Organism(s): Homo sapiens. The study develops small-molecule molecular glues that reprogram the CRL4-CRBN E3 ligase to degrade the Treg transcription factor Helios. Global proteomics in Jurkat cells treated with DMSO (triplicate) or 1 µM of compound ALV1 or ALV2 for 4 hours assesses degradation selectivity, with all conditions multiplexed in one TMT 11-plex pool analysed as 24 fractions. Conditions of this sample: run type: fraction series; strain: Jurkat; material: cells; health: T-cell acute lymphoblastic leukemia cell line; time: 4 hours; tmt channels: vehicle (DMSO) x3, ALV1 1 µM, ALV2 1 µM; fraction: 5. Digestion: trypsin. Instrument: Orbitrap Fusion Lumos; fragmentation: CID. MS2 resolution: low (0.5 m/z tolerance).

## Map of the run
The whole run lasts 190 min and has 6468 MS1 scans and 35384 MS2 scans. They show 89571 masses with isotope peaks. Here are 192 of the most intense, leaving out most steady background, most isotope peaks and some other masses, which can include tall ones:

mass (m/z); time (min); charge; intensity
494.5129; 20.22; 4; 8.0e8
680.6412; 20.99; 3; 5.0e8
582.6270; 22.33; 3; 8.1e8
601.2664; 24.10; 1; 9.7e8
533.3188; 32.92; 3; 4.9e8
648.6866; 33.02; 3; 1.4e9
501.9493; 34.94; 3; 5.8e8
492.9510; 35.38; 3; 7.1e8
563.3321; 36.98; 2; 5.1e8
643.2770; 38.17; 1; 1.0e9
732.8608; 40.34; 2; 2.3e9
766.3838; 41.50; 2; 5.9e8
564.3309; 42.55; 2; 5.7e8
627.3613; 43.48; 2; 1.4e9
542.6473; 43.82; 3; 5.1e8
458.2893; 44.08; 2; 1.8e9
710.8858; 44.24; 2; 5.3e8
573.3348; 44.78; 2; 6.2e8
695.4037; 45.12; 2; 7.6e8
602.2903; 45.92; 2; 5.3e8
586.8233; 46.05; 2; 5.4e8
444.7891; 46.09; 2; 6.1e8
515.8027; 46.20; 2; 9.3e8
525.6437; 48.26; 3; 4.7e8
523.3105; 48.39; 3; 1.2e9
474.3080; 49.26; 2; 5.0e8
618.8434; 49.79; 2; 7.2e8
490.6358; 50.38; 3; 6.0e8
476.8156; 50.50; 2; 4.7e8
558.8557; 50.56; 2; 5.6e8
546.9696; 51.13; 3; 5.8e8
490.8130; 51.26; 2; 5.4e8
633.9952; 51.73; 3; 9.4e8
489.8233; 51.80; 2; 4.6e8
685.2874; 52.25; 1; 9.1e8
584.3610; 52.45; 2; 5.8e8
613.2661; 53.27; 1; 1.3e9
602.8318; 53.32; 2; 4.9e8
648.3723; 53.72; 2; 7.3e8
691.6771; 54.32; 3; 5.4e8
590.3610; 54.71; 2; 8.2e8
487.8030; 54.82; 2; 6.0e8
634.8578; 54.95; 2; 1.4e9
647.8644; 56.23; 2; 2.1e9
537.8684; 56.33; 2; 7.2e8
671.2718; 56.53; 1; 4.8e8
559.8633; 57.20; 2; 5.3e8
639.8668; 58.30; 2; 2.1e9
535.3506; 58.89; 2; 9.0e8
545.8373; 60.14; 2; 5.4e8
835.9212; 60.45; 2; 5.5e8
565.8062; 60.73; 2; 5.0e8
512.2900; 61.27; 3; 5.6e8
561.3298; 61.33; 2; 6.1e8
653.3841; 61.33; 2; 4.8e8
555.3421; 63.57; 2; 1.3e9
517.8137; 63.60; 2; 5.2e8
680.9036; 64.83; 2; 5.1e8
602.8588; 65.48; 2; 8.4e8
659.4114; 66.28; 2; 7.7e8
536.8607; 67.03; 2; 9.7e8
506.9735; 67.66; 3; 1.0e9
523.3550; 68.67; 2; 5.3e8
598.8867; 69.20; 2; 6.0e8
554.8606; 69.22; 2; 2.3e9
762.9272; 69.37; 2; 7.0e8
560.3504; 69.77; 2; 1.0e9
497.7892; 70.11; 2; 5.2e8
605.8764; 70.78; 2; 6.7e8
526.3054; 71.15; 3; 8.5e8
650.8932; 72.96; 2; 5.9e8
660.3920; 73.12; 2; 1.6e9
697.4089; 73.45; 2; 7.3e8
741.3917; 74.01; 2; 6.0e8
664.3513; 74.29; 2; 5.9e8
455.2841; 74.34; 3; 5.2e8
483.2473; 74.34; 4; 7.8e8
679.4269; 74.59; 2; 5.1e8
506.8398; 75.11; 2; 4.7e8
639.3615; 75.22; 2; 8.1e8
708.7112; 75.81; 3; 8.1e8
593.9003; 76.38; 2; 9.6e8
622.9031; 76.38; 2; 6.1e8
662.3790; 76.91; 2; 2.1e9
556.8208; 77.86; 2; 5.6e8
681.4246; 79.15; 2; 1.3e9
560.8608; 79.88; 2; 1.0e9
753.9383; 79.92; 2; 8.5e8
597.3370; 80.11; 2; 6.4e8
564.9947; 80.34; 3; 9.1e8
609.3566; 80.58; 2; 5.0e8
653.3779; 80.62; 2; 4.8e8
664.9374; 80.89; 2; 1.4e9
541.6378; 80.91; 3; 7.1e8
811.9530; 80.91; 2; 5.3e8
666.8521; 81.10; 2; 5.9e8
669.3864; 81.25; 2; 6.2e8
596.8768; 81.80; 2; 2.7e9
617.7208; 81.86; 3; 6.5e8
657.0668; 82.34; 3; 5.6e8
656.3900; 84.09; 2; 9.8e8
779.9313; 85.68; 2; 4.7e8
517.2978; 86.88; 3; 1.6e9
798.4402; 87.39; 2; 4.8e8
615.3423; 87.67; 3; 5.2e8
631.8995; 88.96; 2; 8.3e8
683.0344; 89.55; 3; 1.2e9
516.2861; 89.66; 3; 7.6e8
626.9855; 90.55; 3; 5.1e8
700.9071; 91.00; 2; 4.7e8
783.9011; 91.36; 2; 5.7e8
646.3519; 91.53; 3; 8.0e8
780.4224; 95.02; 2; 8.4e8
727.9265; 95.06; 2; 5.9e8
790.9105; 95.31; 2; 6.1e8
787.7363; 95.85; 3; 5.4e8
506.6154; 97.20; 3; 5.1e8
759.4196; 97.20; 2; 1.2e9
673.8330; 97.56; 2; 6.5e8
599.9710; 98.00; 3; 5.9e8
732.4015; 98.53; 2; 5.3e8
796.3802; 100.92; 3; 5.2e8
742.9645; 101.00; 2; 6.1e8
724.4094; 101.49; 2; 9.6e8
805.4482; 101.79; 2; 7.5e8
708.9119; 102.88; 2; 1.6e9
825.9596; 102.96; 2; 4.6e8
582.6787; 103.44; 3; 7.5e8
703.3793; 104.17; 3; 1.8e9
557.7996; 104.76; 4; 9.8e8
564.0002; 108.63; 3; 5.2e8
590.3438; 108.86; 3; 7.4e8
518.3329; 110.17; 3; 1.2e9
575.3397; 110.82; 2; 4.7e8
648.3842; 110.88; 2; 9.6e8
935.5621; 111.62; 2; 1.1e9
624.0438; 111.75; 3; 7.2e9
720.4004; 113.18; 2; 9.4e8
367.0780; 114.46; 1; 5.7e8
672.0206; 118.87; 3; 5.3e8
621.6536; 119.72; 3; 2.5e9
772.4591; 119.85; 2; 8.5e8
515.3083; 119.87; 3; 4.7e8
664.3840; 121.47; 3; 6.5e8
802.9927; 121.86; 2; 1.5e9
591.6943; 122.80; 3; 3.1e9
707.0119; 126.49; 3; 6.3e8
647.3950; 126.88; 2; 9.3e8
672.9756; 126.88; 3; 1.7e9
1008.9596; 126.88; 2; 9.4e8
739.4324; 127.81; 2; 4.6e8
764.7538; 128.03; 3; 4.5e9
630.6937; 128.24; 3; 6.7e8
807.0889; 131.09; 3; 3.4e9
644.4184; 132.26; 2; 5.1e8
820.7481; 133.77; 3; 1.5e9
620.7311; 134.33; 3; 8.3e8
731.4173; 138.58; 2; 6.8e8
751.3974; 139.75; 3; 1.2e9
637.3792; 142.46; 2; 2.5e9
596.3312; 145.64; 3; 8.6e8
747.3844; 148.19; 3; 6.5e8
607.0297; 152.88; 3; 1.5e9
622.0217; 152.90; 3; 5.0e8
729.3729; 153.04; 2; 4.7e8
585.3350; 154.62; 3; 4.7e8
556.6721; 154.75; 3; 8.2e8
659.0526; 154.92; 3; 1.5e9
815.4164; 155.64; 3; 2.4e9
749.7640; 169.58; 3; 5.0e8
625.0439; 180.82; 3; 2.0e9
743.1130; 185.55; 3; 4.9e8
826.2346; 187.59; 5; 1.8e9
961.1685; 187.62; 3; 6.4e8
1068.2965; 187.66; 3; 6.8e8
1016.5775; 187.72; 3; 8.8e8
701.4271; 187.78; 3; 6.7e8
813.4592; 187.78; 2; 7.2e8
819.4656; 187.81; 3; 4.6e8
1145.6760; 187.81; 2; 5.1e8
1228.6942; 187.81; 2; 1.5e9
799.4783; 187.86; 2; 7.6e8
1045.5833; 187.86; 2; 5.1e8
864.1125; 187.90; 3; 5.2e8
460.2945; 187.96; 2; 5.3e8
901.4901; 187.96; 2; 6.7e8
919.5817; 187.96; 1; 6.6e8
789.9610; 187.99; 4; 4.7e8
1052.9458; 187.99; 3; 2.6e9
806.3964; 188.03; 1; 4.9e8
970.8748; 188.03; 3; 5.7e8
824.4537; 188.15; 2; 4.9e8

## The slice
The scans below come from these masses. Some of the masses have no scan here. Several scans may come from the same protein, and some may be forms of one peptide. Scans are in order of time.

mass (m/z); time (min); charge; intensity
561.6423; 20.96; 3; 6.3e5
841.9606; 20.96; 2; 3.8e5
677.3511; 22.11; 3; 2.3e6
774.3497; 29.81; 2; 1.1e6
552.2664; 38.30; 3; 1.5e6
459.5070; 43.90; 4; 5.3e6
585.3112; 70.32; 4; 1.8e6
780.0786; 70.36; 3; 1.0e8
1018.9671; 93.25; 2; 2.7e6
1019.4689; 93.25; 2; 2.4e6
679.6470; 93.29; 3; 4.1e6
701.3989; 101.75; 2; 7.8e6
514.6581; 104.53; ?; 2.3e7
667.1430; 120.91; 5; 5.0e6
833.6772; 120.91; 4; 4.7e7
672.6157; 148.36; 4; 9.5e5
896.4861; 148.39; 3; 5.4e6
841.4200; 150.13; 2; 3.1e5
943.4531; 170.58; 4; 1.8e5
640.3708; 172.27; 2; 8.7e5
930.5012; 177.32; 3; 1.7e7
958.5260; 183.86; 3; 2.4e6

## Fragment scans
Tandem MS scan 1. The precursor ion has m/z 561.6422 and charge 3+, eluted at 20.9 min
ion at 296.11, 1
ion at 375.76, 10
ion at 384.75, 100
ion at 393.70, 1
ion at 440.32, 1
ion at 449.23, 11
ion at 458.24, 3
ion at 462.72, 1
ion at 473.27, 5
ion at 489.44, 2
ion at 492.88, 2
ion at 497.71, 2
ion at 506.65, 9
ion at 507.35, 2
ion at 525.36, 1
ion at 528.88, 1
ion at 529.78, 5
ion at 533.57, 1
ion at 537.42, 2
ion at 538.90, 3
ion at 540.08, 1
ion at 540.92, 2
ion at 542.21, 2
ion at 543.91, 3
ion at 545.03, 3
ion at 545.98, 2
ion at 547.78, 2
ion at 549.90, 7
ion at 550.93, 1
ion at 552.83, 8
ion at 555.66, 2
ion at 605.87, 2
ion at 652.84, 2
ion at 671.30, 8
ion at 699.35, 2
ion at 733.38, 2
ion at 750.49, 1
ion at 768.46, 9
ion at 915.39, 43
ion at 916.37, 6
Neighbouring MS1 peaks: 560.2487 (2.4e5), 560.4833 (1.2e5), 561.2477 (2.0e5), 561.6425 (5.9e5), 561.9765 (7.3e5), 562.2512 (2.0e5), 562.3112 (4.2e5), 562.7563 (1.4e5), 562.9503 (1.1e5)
Ranked matches:
1) [+229.1629]-GNSPNSEPPTPK[+229.1629] - 99%
Source protein: Protein PRRC2A (PRRC2A, P48634)
Assigned peaks:
mz,ion
473.27,y2+ +PK[+229.1629]
768.46,y5+ +PPT
549.90,y8++ +NSE
699.35,b5+
915.39,b7+ +SE
458.24,b7++
506.65,b8++ +P
605.87,b10++ +PT
375.76,y5-H2O++
384.75,y5++ or b6-H2O++
449.23,y6++ or b7-H2O++
671.30,y4+ or a5+
916.37,b7+ isotope

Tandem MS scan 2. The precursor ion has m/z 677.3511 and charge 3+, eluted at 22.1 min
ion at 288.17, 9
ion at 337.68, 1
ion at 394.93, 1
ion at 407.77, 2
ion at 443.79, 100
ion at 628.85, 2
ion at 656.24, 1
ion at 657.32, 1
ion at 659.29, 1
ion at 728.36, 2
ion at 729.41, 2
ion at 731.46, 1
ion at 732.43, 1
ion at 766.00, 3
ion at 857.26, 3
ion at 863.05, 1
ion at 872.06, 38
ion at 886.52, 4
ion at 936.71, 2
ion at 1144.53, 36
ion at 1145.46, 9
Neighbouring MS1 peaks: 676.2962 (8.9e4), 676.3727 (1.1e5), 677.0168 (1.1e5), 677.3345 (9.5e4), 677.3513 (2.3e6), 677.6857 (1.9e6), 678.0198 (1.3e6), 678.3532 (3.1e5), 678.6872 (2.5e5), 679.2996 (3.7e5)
Ranked matches:
1) [+229.1629]-SK[+229.1629]PDPSGEC[+57.0215]NPDLR - 90%
Source protein: Histone-binding protein RBBP4 (RBBP4, Q09028)
Assigned peaks:
mz,ion
288.17,y2+ +LR
1144.53,y10+
857.26,y13++ +K[+229.1629]PD
886.52,b4+
443.79,b4++
766.00,b10++
872.06,b12++ +PD
1145.46,y10+ isotope

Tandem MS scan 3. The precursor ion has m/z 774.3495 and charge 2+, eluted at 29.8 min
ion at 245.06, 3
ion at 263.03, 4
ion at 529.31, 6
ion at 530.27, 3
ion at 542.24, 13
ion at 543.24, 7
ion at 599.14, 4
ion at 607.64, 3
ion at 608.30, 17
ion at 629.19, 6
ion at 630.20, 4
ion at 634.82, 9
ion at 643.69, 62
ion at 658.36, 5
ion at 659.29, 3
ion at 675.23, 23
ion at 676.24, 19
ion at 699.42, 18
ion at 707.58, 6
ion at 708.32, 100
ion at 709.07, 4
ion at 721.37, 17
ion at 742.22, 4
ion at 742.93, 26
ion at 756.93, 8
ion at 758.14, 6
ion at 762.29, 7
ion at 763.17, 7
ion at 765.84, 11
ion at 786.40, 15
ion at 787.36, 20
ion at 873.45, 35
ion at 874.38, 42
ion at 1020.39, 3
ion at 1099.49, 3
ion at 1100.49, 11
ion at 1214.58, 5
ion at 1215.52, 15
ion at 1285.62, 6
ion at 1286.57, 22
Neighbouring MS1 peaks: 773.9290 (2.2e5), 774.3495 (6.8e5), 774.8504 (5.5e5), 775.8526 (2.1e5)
Ranked matches:
1) [+229.1629]-IGEEQSPEDAED - 99%
Source protein: Histone-binding protein RBBP4 (RBBP4, Q09028)
Assigned peaks:
mz,ion
263.03,y2+ +ED
675.23,y6+
762.29,y7+ +S
529.31,b3+ +[+229.1629]-IGE
658.36,b4+ +E
786.40,b5+ +Q
873.45,b6+ +S
1099.49,b8+ +PE
1214.58,b9+ +D
1285.62,b10+ +A
245.06,y2-H2O+

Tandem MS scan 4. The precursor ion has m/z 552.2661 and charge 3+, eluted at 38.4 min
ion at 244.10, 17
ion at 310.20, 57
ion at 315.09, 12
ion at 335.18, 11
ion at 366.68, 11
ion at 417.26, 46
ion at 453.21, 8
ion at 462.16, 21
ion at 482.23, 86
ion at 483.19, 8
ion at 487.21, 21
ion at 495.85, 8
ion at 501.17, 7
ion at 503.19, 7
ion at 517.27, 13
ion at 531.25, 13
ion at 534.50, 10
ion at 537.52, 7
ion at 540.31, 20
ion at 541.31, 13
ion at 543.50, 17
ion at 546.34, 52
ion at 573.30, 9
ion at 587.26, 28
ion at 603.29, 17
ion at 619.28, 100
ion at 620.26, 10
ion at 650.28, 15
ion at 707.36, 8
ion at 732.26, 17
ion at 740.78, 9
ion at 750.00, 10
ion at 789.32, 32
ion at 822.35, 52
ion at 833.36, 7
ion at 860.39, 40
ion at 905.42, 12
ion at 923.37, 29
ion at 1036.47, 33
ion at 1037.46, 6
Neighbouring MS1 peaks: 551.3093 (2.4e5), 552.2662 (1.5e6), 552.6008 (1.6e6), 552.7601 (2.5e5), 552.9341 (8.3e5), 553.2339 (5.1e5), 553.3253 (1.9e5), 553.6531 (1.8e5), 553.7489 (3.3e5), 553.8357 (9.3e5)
Ranked matches:
1) [+229.1629]-EQYGDTLHFC[+57.0215]R - 99%
Source protein: F-box only protein 25 (FBXO25, Q8TCJ0)
Assigned peaks:
mz,ion
335.18,y2+ +C[+57.0215]R
482.23,y3+ +F
619.28,y4+ +H
310.20,y4++
366.68,y5++ +L
833.36,y6+ +T
417.26,y6++
503.19,y8++ +GD
487.21,b2+ +[+229.1629]-EQ
650.28,b3+ +Y
707.36,b4+ +G
822.35,b5+ +D
923.37,b6+ +T
462.16,b6++
1036.47,b7+ +L
587.26,b8++ +H
740.78,b10++ +FC[+57.0215]
905.42,b6-H2O+
453.21,b6-H2O++
546.34,precursor-H2O+++
483.19,y3+ isotope
620.26,y4+ isotope
1037.46,b7+ isotope

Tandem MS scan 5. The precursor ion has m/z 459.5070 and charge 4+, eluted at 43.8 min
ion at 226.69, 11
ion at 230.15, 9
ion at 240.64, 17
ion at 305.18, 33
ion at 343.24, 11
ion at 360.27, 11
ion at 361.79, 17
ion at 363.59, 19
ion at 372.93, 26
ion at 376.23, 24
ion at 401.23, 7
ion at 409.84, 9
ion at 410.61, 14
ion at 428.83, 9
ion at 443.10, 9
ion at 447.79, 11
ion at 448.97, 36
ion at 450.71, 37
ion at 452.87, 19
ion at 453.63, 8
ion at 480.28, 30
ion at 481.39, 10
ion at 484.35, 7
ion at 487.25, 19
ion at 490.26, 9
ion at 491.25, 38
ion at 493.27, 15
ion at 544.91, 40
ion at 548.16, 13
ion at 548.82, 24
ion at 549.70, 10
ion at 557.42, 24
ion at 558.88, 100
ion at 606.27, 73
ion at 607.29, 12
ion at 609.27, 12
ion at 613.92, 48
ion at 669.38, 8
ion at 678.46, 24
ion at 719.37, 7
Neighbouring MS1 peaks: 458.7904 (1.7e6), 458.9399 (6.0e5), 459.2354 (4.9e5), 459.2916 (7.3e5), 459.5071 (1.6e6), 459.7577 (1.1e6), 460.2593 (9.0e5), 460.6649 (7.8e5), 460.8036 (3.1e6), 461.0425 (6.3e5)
Ranked matches:
1) [+229.1629]-IHELQEHIDDK[+229.1629] - 99%
Source protein: ATPase PAAT (PAAT, Q9H8K7)
Assigned peaks:
mz,ion
376.23,y1+ +K[+229.1629]
491.25,y2+ +D
606.27,y3+ +D
719.37,y4+ +I
360.27,y4++
428.83,y5++ +H
493.27,y6++ +E
557.42,y7++ +Q
613.92,y8++ +L
678.46,y9++ +E
452.87,y9+++
343.24,b1+ +[+229.1629]-I
480.28,b2+ +H
240.64,b2++
609.27,b3+ +E
305.18,b3++
361.79,b4++ +L
490.26,b6++ +QE
558.88,b7++ +H
448.97,b9+++ +ID
484.35,y6-H2O++
669.38,y9-H2O++
481.39,b2+ isotope
607.29,y3+ isotope

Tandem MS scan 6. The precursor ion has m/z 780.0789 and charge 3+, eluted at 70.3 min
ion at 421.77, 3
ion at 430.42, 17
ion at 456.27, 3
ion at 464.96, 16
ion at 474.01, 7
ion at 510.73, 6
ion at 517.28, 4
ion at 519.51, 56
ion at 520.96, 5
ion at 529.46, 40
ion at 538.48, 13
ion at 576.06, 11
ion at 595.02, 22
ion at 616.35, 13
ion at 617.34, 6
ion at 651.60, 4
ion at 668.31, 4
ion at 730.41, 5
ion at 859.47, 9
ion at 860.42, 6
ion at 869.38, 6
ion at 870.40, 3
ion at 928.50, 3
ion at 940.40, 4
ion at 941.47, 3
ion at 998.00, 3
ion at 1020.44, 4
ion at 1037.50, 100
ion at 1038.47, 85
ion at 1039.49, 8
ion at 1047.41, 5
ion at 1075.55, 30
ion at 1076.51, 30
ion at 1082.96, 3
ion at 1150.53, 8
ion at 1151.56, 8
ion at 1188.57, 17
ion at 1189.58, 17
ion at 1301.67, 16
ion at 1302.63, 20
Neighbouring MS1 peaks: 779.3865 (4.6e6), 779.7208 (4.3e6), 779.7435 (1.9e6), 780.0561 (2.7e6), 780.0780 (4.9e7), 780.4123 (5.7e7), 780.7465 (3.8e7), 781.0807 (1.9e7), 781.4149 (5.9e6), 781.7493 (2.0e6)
Ranked matches:
1) [+229.1629]-SSLVNESEIIPASNGHEVAR - 99%
Source protein: Lymphoid enhancer-binding factor 1 (LEF1, Q9UJU2)
Assigned peaks:
mz,ion
668.31,y6+
869.38,y8+ +SN
940.40,y9+ +A
1037.50,y10+ +P
519.51,y10++
1150.53,y11+ +I
576.06,y11++
517.28,b3+ +[+229.1629]-SSL
616.35,b4+ +V
730.41,b5+ +N
859.47,b6+ +E
430.42,b6++
1075.55,b8+ +SE
538.48,b8++
1188.57,b9+ +I
595.02,b9++
1301.67,b10+ +I
651.60,b10++
998.00,b17++
456.27,y4-H2O+
1020.44,y10-NH3+
928.50,b7-H2O+
617.34,b4+ isotope
860.42,b6+ isotope
870.40,y8+ isotope
941.47,y9+ isotope

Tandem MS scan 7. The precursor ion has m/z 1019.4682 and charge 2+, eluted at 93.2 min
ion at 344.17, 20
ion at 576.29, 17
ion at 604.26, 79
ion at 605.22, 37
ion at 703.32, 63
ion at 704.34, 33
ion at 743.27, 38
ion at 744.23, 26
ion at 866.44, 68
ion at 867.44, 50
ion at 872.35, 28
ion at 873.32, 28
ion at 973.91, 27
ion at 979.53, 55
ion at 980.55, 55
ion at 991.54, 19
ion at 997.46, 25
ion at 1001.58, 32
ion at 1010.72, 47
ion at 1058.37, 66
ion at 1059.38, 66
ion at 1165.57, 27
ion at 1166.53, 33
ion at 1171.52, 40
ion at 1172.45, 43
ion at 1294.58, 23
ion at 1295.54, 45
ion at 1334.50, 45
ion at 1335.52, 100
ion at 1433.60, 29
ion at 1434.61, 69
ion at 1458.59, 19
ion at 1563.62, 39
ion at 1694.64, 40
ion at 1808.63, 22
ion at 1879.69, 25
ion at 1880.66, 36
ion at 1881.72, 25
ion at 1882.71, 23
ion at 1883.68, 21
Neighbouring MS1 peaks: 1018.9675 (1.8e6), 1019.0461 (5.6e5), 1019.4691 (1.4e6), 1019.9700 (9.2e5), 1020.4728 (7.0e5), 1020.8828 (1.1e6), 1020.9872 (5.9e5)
Ranked matches:
1) [+229.1629]-NMEVYLGEEYC[+57.0215]GTSR at M+1 - 99%
Source protein: ATPase PAAT (PAAT, Q9H8K7)
Assigned peaks:
mz,ion
743.27,y6+
872.35,y7+ +E
1058.37,y9+ +GE
1171.52,y10+ +L
1334.50,y11+ +Y
1433.60,y12+ +V
344.17,b1+ +[+229.1629]-N
604.26,b3+ +ME
703.32,b4+ +V
866.44,b5+ +Y
979.53,b6+ +L
1165.57,b8+ +GE
1294.58,b9+ +E
576.29,a3+
605.22,b3+ isotope
704.34,b4+ isotope

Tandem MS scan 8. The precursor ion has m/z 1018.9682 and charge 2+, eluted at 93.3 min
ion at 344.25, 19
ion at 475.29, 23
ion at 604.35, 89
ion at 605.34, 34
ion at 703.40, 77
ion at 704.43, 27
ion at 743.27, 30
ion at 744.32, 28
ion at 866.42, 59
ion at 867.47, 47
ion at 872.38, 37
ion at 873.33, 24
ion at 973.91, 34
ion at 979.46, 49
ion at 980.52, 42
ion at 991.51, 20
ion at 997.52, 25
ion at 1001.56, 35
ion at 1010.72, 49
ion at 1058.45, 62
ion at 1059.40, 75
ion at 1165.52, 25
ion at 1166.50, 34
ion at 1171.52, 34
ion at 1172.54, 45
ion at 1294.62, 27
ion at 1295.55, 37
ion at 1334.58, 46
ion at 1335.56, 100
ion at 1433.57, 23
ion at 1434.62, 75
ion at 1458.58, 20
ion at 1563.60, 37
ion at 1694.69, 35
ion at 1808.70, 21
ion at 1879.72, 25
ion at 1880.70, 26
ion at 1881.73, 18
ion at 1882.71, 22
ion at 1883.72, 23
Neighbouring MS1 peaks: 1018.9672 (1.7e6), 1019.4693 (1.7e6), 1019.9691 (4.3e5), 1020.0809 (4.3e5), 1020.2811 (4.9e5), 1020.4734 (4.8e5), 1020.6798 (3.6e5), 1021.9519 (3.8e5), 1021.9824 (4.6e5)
Ranked matches:
1) [+229.1629]-NMEVYLGEEYC[+57.0215]GTSR - 99%
Source protein: ATPase PAAT (PAAT, Q9H8K7)
Assigned peaks:
mz,ion
743.27,y6+
872.38,y7+ +E
1001.56,y8+ +E
1058.45,y9+ +G
1171.52,y10+ +L
1334.58,y11+ +Y
1433.57,y12+ +V
344.25,b1+ +[+229.1629]-N
475.29,b2+ +M
604.35,b3+ +E
703.40,b4+ +V
866.42,b5+ +Y
979.46,b6+ +L
1165.52,b8+ +GE
1294.62,b9+ +E
605.34,b3+ isotope
704.43,b4+ isotope
873.33,y7+ isotope

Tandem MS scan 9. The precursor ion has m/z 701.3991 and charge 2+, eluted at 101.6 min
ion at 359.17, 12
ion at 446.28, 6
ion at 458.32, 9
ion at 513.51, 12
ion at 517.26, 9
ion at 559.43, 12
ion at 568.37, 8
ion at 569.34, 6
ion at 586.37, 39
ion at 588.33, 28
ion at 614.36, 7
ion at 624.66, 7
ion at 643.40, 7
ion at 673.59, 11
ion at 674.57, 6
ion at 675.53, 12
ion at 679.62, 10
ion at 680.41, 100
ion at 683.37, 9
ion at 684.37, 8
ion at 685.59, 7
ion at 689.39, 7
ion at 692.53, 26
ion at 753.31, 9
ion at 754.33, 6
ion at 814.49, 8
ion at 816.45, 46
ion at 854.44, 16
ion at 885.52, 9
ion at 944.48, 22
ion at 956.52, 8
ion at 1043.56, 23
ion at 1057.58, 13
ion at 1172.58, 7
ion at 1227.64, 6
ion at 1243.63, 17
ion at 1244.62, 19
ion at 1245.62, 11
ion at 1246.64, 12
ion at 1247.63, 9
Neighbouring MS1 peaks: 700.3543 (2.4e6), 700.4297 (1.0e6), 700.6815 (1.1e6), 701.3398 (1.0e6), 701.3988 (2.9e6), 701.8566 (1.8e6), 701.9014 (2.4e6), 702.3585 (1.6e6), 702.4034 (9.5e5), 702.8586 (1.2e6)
Ranked matches:
1) [+229.1629]-ESAAIN[+0.9840]QILGR - 99%
Source protein: Lymphoid enhancer-binding factor 1 (LEF1, Q9UJU2) (or a close relative)
Assigned peaks:
mz,ion
458.32,y4+
586.37,y5+ +Q
814.49,y7+ +IN[+0.9840]
885.52,y8+ +A
956.52,y9+ +A
1043.56,y10+ +S
359.17,b1+ +[+229.1629]-E
446.28,b2+ +S
517.26,b3+ +A
588.33,b4+ +A
816.45,b6+ +IN[+0.9840]
944.48,b7+ +Q
1057.58,b8+ +I
1227.64,b10+ +LG
568.37,y5-H2O+
513.51,y10-H2O++
683.37,b5-H2O+
692.53,precursor-H2O++

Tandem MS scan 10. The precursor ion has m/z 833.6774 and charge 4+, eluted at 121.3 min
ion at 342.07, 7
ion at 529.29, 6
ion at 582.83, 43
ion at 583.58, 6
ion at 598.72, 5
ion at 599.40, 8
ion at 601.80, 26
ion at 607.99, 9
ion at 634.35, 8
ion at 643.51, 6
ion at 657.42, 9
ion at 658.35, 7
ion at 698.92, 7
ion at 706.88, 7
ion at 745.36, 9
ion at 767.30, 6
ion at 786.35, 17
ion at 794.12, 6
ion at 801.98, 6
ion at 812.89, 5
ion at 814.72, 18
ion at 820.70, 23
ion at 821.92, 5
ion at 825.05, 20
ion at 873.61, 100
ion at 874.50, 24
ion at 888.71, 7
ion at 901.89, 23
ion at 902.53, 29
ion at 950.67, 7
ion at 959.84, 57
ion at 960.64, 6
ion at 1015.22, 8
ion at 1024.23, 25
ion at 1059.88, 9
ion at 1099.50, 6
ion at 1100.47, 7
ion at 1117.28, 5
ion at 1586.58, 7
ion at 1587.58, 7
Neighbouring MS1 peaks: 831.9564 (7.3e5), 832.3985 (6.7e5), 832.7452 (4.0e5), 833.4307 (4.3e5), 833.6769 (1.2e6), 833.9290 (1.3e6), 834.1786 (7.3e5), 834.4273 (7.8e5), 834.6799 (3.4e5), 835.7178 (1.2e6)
Relative to scan 3, the neutral mass is about 1784.00 Da heavier. Recurring here: scan 3's b3+, b5+ and b8+.
Ranked matches:
1) [+229.1629]-IGEEQSPEDAEDGPPELLFIHGGHTAK[+229.1629] - 90%
Source protein: Histone-binding protein RBBP4 (RBBP4, Q09028)
Assigned peaks:
mz,ion
825.05,y13++
873.61,y14++ +P
582.83,y14+++
901.89,y15++ +G
601.80,y15+++
959.84,y16++ +D
1024.23,y17++ +E
706.88,y18+++ +A
1117.28,y19++ +D
745.36,y19+++
820.70,y21+++ +PE
529.29,b3+ +[+229.1629]-IGE
786.35,b5+ +EQ
1099.50,b8+ +SPE
607.99,b9++ +D
1586.58,b13+
794.12,b13++
950.67,y16-H2O++
1015.22,y17-H2O++
1059.88,y18++ or b18-H2O++
1587.58,b13+ isotope

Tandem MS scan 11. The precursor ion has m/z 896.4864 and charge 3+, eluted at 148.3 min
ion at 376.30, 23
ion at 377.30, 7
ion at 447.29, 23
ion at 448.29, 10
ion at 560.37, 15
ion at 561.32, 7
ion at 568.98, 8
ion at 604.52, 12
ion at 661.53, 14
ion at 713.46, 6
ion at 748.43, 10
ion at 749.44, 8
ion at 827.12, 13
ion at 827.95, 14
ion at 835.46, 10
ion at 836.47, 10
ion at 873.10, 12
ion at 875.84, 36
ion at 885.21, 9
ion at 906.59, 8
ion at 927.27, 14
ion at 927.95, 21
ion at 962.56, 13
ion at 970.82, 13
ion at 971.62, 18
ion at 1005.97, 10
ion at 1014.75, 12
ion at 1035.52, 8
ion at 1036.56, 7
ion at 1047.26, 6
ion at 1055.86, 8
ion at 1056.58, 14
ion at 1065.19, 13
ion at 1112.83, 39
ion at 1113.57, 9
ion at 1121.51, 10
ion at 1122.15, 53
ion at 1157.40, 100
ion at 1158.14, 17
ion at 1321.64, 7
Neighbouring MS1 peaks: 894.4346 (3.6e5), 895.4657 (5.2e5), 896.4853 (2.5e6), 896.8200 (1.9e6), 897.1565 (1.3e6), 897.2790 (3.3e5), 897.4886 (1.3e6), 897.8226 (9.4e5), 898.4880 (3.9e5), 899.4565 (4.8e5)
Ranked matches:
1) [+229.1629]-HENNLSVLAISNMEASSTLAK[+229.1629] - 99%
Source protein: AT-rich interactive domain-containing protein 2 (ARID2, Q68CP9)
Assigned peaks:
mz,ion
376.30,y1+ +K[+229.1629]
447.29,y2+ +A
560.37,y3+ +L
748.43,y5+ +ST
835.46,y6+ +S
906.59,y7+ +A
1035.52,y8+ +E
568.98,b8++
604.52,b9++ +A
827.12,b13++
927.27,b15++ +EA
970.82,b16++ +S
1121.51,b19++ +STL
377.30,y1+ isotope
561.32,y3+ isotope

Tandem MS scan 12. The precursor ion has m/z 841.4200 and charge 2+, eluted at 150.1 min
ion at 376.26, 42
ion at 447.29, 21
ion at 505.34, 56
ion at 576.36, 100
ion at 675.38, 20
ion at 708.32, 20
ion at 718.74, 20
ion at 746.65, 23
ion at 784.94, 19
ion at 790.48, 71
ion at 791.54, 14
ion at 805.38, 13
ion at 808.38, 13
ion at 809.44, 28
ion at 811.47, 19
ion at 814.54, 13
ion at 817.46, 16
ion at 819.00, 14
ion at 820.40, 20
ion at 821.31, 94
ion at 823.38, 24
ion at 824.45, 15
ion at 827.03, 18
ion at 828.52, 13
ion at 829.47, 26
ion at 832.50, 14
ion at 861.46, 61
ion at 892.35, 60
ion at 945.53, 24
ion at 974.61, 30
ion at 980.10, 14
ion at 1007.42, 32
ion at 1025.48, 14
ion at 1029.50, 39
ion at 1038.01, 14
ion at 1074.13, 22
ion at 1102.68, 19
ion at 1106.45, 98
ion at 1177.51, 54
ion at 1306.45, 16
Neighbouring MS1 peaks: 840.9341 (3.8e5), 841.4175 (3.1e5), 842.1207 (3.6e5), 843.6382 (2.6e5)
Ranked matches:
1) [+42.0106]-M[+15.9949]DFQQLADVAEK[+229.1629] - 99%
Source protein: Maturin (MTURN, Q8N3F0)
Assigned peaks:
mz,ion
376.26,y1+ +K[+229.1629]
505.34,y2+ +E
576.36,y3+ +A
675.38,y4+ +V
790.48,y5+ +D
861.46,y6+ +A
974.61,y7+ +L
1102.68,y8+ +Q
708.32,b5+
821.31,b6+ +L
892.35,b7+ +A
1007.42,b8+ +D
1106.45,b9+ +V
1177.51,b10+ +A
1306.45,b11+ +E
832.50,precursor-H2O++
791.54,y5+ isotope

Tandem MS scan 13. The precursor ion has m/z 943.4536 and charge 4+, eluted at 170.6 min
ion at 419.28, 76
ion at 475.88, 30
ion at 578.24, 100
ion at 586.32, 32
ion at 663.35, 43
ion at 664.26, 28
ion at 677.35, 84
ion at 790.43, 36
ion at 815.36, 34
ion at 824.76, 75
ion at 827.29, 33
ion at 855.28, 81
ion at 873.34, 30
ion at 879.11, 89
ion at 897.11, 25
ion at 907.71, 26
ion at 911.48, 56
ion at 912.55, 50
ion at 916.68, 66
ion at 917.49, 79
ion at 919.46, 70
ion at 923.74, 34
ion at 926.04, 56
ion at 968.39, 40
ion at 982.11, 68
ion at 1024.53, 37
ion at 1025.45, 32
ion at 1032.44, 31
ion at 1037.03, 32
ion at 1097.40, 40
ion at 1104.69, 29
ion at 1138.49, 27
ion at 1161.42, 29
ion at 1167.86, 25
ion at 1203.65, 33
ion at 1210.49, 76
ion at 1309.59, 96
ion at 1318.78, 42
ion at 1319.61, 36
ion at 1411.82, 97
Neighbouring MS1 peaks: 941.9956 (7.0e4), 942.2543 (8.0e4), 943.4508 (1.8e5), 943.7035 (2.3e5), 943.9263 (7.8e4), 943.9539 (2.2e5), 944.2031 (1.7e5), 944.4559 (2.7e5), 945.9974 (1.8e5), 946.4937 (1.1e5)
Ranked matches:
1) [+229.1629]-SIGVHNIGQGC[+57.0215]VSC[+57.0215]LDYDEHYILTFPNGYGR - 90%
Source protein: Oxysterol-binding protein-related protein 9 (OSBPL9, Q96SU4)
Assigned peaks:
mz,ion
663.35,y6+
911.48,y8+ +TF
1024.53,y9+ +L
1210.49,y20++
1318.78,y22++ +GC[+57.0215]
586.32,b4+
419.28,b6++ +HN
475.88,b7++ +I
1167.86,b19++
824.76,b20+++ +H
879.11,b21+++ +Y
916.68,b22+++ +I
1037.03,y17++ or b25+++

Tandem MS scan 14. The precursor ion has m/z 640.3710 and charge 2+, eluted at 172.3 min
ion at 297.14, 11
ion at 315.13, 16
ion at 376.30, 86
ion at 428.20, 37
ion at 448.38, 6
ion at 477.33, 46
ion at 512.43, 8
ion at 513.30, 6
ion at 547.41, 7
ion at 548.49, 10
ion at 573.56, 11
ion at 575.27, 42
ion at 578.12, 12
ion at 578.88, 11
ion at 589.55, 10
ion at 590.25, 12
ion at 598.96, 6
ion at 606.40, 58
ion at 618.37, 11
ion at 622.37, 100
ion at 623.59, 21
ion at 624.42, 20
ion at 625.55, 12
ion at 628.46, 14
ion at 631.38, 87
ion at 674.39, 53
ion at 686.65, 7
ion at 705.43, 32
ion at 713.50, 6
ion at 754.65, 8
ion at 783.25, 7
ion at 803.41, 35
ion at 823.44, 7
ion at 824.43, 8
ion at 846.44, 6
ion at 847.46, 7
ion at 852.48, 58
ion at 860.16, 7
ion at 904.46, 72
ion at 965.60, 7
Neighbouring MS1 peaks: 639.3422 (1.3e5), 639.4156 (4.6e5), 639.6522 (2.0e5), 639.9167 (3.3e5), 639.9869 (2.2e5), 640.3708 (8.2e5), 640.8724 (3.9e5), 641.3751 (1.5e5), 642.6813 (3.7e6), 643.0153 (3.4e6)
Ranked matches:
1) [+229.1629]-ESEVVMK[+229.1629] - 65%
2) [+229.1629]-VMDVTEK[+229.1629] - 5%
3) something else - 30%
The evidence is split between these peptides.
Source protein: ATP-binding cassette sub-family F member 3 (ABCF3, Q9NUQ8), if the peptide is right
Assigned peaks under the best match:
mz,ion
376.30,y1+ +K[+229.1629]
606.40,y3+ +VM
705.43,y4+ +V
575.27,b3+ +[+229.1629]-ESE
674.39,b4+ +V
904.46,b6+ +VM
428.20,b2-H2O+
547.41,a3+
631.38,precursor-H2O++

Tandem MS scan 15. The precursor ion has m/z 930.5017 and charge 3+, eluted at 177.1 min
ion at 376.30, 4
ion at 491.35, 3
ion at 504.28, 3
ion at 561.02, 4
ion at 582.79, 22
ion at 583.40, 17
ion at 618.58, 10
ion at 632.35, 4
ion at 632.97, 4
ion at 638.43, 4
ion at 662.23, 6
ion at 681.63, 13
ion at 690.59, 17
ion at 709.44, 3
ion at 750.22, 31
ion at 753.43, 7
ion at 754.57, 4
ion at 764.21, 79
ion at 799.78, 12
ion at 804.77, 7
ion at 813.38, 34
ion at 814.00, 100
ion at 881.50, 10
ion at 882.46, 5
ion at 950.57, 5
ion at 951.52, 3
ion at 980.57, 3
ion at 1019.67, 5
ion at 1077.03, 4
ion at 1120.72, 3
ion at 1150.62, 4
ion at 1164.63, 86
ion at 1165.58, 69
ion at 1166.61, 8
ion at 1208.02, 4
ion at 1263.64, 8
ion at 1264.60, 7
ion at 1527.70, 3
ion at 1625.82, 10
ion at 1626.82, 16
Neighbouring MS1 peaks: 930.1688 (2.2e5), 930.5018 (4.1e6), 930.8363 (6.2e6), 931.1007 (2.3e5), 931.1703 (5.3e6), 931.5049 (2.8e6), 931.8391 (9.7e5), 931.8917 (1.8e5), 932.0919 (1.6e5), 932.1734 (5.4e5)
Ranked matches:
1) [+229.1629]-HTLQLQGLDSGFVPSVQDFDK[+229.1629] - 99%
Source protein: Oxysterol-binding protein-related protein 9 (OSBPL9, Q96SU4)
Assigned peaks:
mz,ion
376.30,y1+ +K[+229.1629]
491.35,y2+ +D
638.43,y3+ +F
753.43,y4+ +D
881.50,y5+ +Q
980.57,y6+ +V
1164.63,y8+ +PS
582.79,y8++
1263.64,y9+ +V
632.35,y9++
709.44,b4+
950.57,b6+ +LQ
504.28,b7++ +G
1120.72,b8+ +L
561.02,b8++
618.58,b9++ +D
690.59,b11++ +SG
764.21,b12++ +F
1625.82,b13+ +V
813.38,b13++
1077.03,b18++
681.63,b11-H2O++
882.46,y5+ isotope
951.52,b6+ isotope
1165.58,y8+ isotope
1264.60,y9+ isotope

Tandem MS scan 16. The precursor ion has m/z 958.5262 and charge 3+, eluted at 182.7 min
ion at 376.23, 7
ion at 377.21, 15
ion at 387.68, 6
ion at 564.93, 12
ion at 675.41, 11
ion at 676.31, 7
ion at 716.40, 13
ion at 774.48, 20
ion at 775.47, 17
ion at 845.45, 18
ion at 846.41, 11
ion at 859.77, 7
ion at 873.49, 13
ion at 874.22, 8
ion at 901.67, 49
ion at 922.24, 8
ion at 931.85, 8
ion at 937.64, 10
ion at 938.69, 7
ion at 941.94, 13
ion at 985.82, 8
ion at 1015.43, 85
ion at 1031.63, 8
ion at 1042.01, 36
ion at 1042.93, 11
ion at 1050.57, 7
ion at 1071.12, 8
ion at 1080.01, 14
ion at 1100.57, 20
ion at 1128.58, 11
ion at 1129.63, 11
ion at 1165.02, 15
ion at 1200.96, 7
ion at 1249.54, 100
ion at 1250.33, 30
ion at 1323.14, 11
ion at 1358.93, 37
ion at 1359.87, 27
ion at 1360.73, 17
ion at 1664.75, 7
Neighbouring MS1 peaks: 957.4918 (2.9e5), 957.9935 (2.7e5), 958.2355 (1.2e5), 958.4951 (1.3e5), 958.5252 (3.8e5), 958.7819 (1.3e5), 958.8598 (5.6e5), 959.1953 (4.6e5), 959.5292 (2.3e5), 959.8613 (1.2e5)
Ranked matches:
1) [+229.1629]-FPLEEPGPRPLPWPPGSDEVAK[+229.1629] - 99%
Source protein: Protein PRRC2A (PRRC2A, P48634)
Assigned peaks:
mz,ion
376.23,y1+ +K[+229.1629]
675.41,y4+ +EVA
1031.63,y8+
1128.58,y9+ +P
564.93,y9++
1015.43,y17++
1080.01,y18++ +E
1200.96,y20++ +LE
377.21,b1+ +[+229.1629]-F
716.40,b4+ +PLE
845.45,b5+ +E
873.49,b13++
922.24,b14++ +P
1100.57,b18++
1165.02,b19++ +E
1249.54,b21++ or y21++
846.41,b5+ isotope

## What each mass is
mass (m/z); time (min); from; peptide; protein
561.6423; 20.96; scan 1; [+229.1629]-GNSPNSEPPTPK[+229.1629]; PRRC2A
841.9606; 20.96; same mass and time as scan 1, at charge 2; [+229.1629]-GNSPNSEPPTPK[+229.1629]; PRRC2A
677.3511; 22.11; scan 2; [+229.1629]-SK[+229.1629]PDPSGEC[+57.0215]NPDLR; RBBP4
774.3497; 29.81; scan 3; [+229.1629]-IGEEQSPEDAED; RBBP4
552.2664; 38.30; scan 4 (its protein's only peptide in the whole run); [+229.1629]-EQYGDTLHFC[+57.0215]R; FBXO25 (rests on one peptide)
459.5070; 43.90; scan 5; [+229.1629]-IHELQEHIDDK[+229.1629]; PAAT
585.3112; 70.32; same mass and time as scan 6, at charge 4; [+229.1629]-SSLVNESEIIPASNGHEVAR; LEF1
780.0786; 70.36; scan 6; [+229.1629]-SSLVNESEIIPASNGHEVAR; LEF1
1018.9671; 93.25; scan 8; [+229.1629]-NMEVYLGEEYC[+57.0215]GTSR; PAAT
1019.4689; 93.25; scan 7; [+229.1629]-NMEVYLGEEYC[+57.0215]GTSR at M+1; PAAT
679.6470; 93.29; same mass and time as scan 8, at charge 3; [+229.1629]-NMEVYLGEEYC[+57.0215]GTSR; PAAT
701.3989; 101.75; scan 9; [+229.1629]-ESAAIN[+0.9840]QILGR; LEF1 (or a close relative)
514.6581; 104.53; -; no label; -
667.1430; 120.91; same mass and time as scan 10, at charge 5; [+229.1629]-IGEEQSPEDAEDGPPELLFIHGGHTAK[+229.1629]; RBBP4
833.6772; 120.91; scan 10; [+229.1629]-IGEEQSPEDAEDGPPELLFIHGGHTAK[+229.1629]; RBBP4
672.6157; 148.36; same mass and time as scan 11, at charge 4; [+229.1629]-HENNLSVLAISNMEASSTLAK[+229.1629]; ARID2
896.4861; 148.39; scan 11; [+229.1629]-HENNLSVLAISNMEASSTLAK[+229.1629]; ARID2
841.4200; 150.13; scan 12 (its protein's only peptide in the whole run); [+42.0106]-M[+15.9949]DFQQLADVAEK[+229.1629]; MTURN (rests on one peptide)
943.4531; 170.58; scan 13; [+229.1629]-SIGVHNIGQGC[+57.0215]VSC[+57.0215]LDYDEHYILTFPNGYGR; OSBPL9
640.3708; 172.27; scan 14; [+229.1629]-ESEVVMK[+229.1629] (uncertain); ABCF3, if the peptide is right
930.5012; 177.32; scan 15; [+229.1629]-HTLQLQGLDSGFVPSVQDFDK[+229.1629]; OSBPL9
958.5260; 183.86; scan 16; [+229.1629]-FPLEEPGPRPLPWPPGSDEVAK[+229.1629]; PRRC2A

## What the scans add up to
- Scans 1 and 16: 2 peptides of Protein PRRC2A (PRRC2A, P48634). These scans cover residues 378-389 and 854-875 of its 2157 residues.
- Scans 2, 3 and 10: 3 peptides of Histone-binding protein RBBP4 (RBBP4, Q09028). These scans cover residues 159-172 and 350-376 of its 425 residues.
- Scans 5, 7 and 8: 2 peptides of ATPase PAAT (PAAT, Q9H8K7). These scans cover residues 98-112 and 401-411 of its 445 residues.
- Scans 6 and 9: 2 peptides of Lymphoid enhancer-binding factor 1 (LEF1, Q9UJU2). These scans cover residues 55-74 and 325-335 of its 399 residues. 1 of the peptides could also come from a close relative.
- Scans 13 and 15: 2 peptides of Oxysterol-binding protein-related protein 9 (OSBPL9, Q96SU4). These scans cover residues 101-121 and 533-563 of its 736 residues.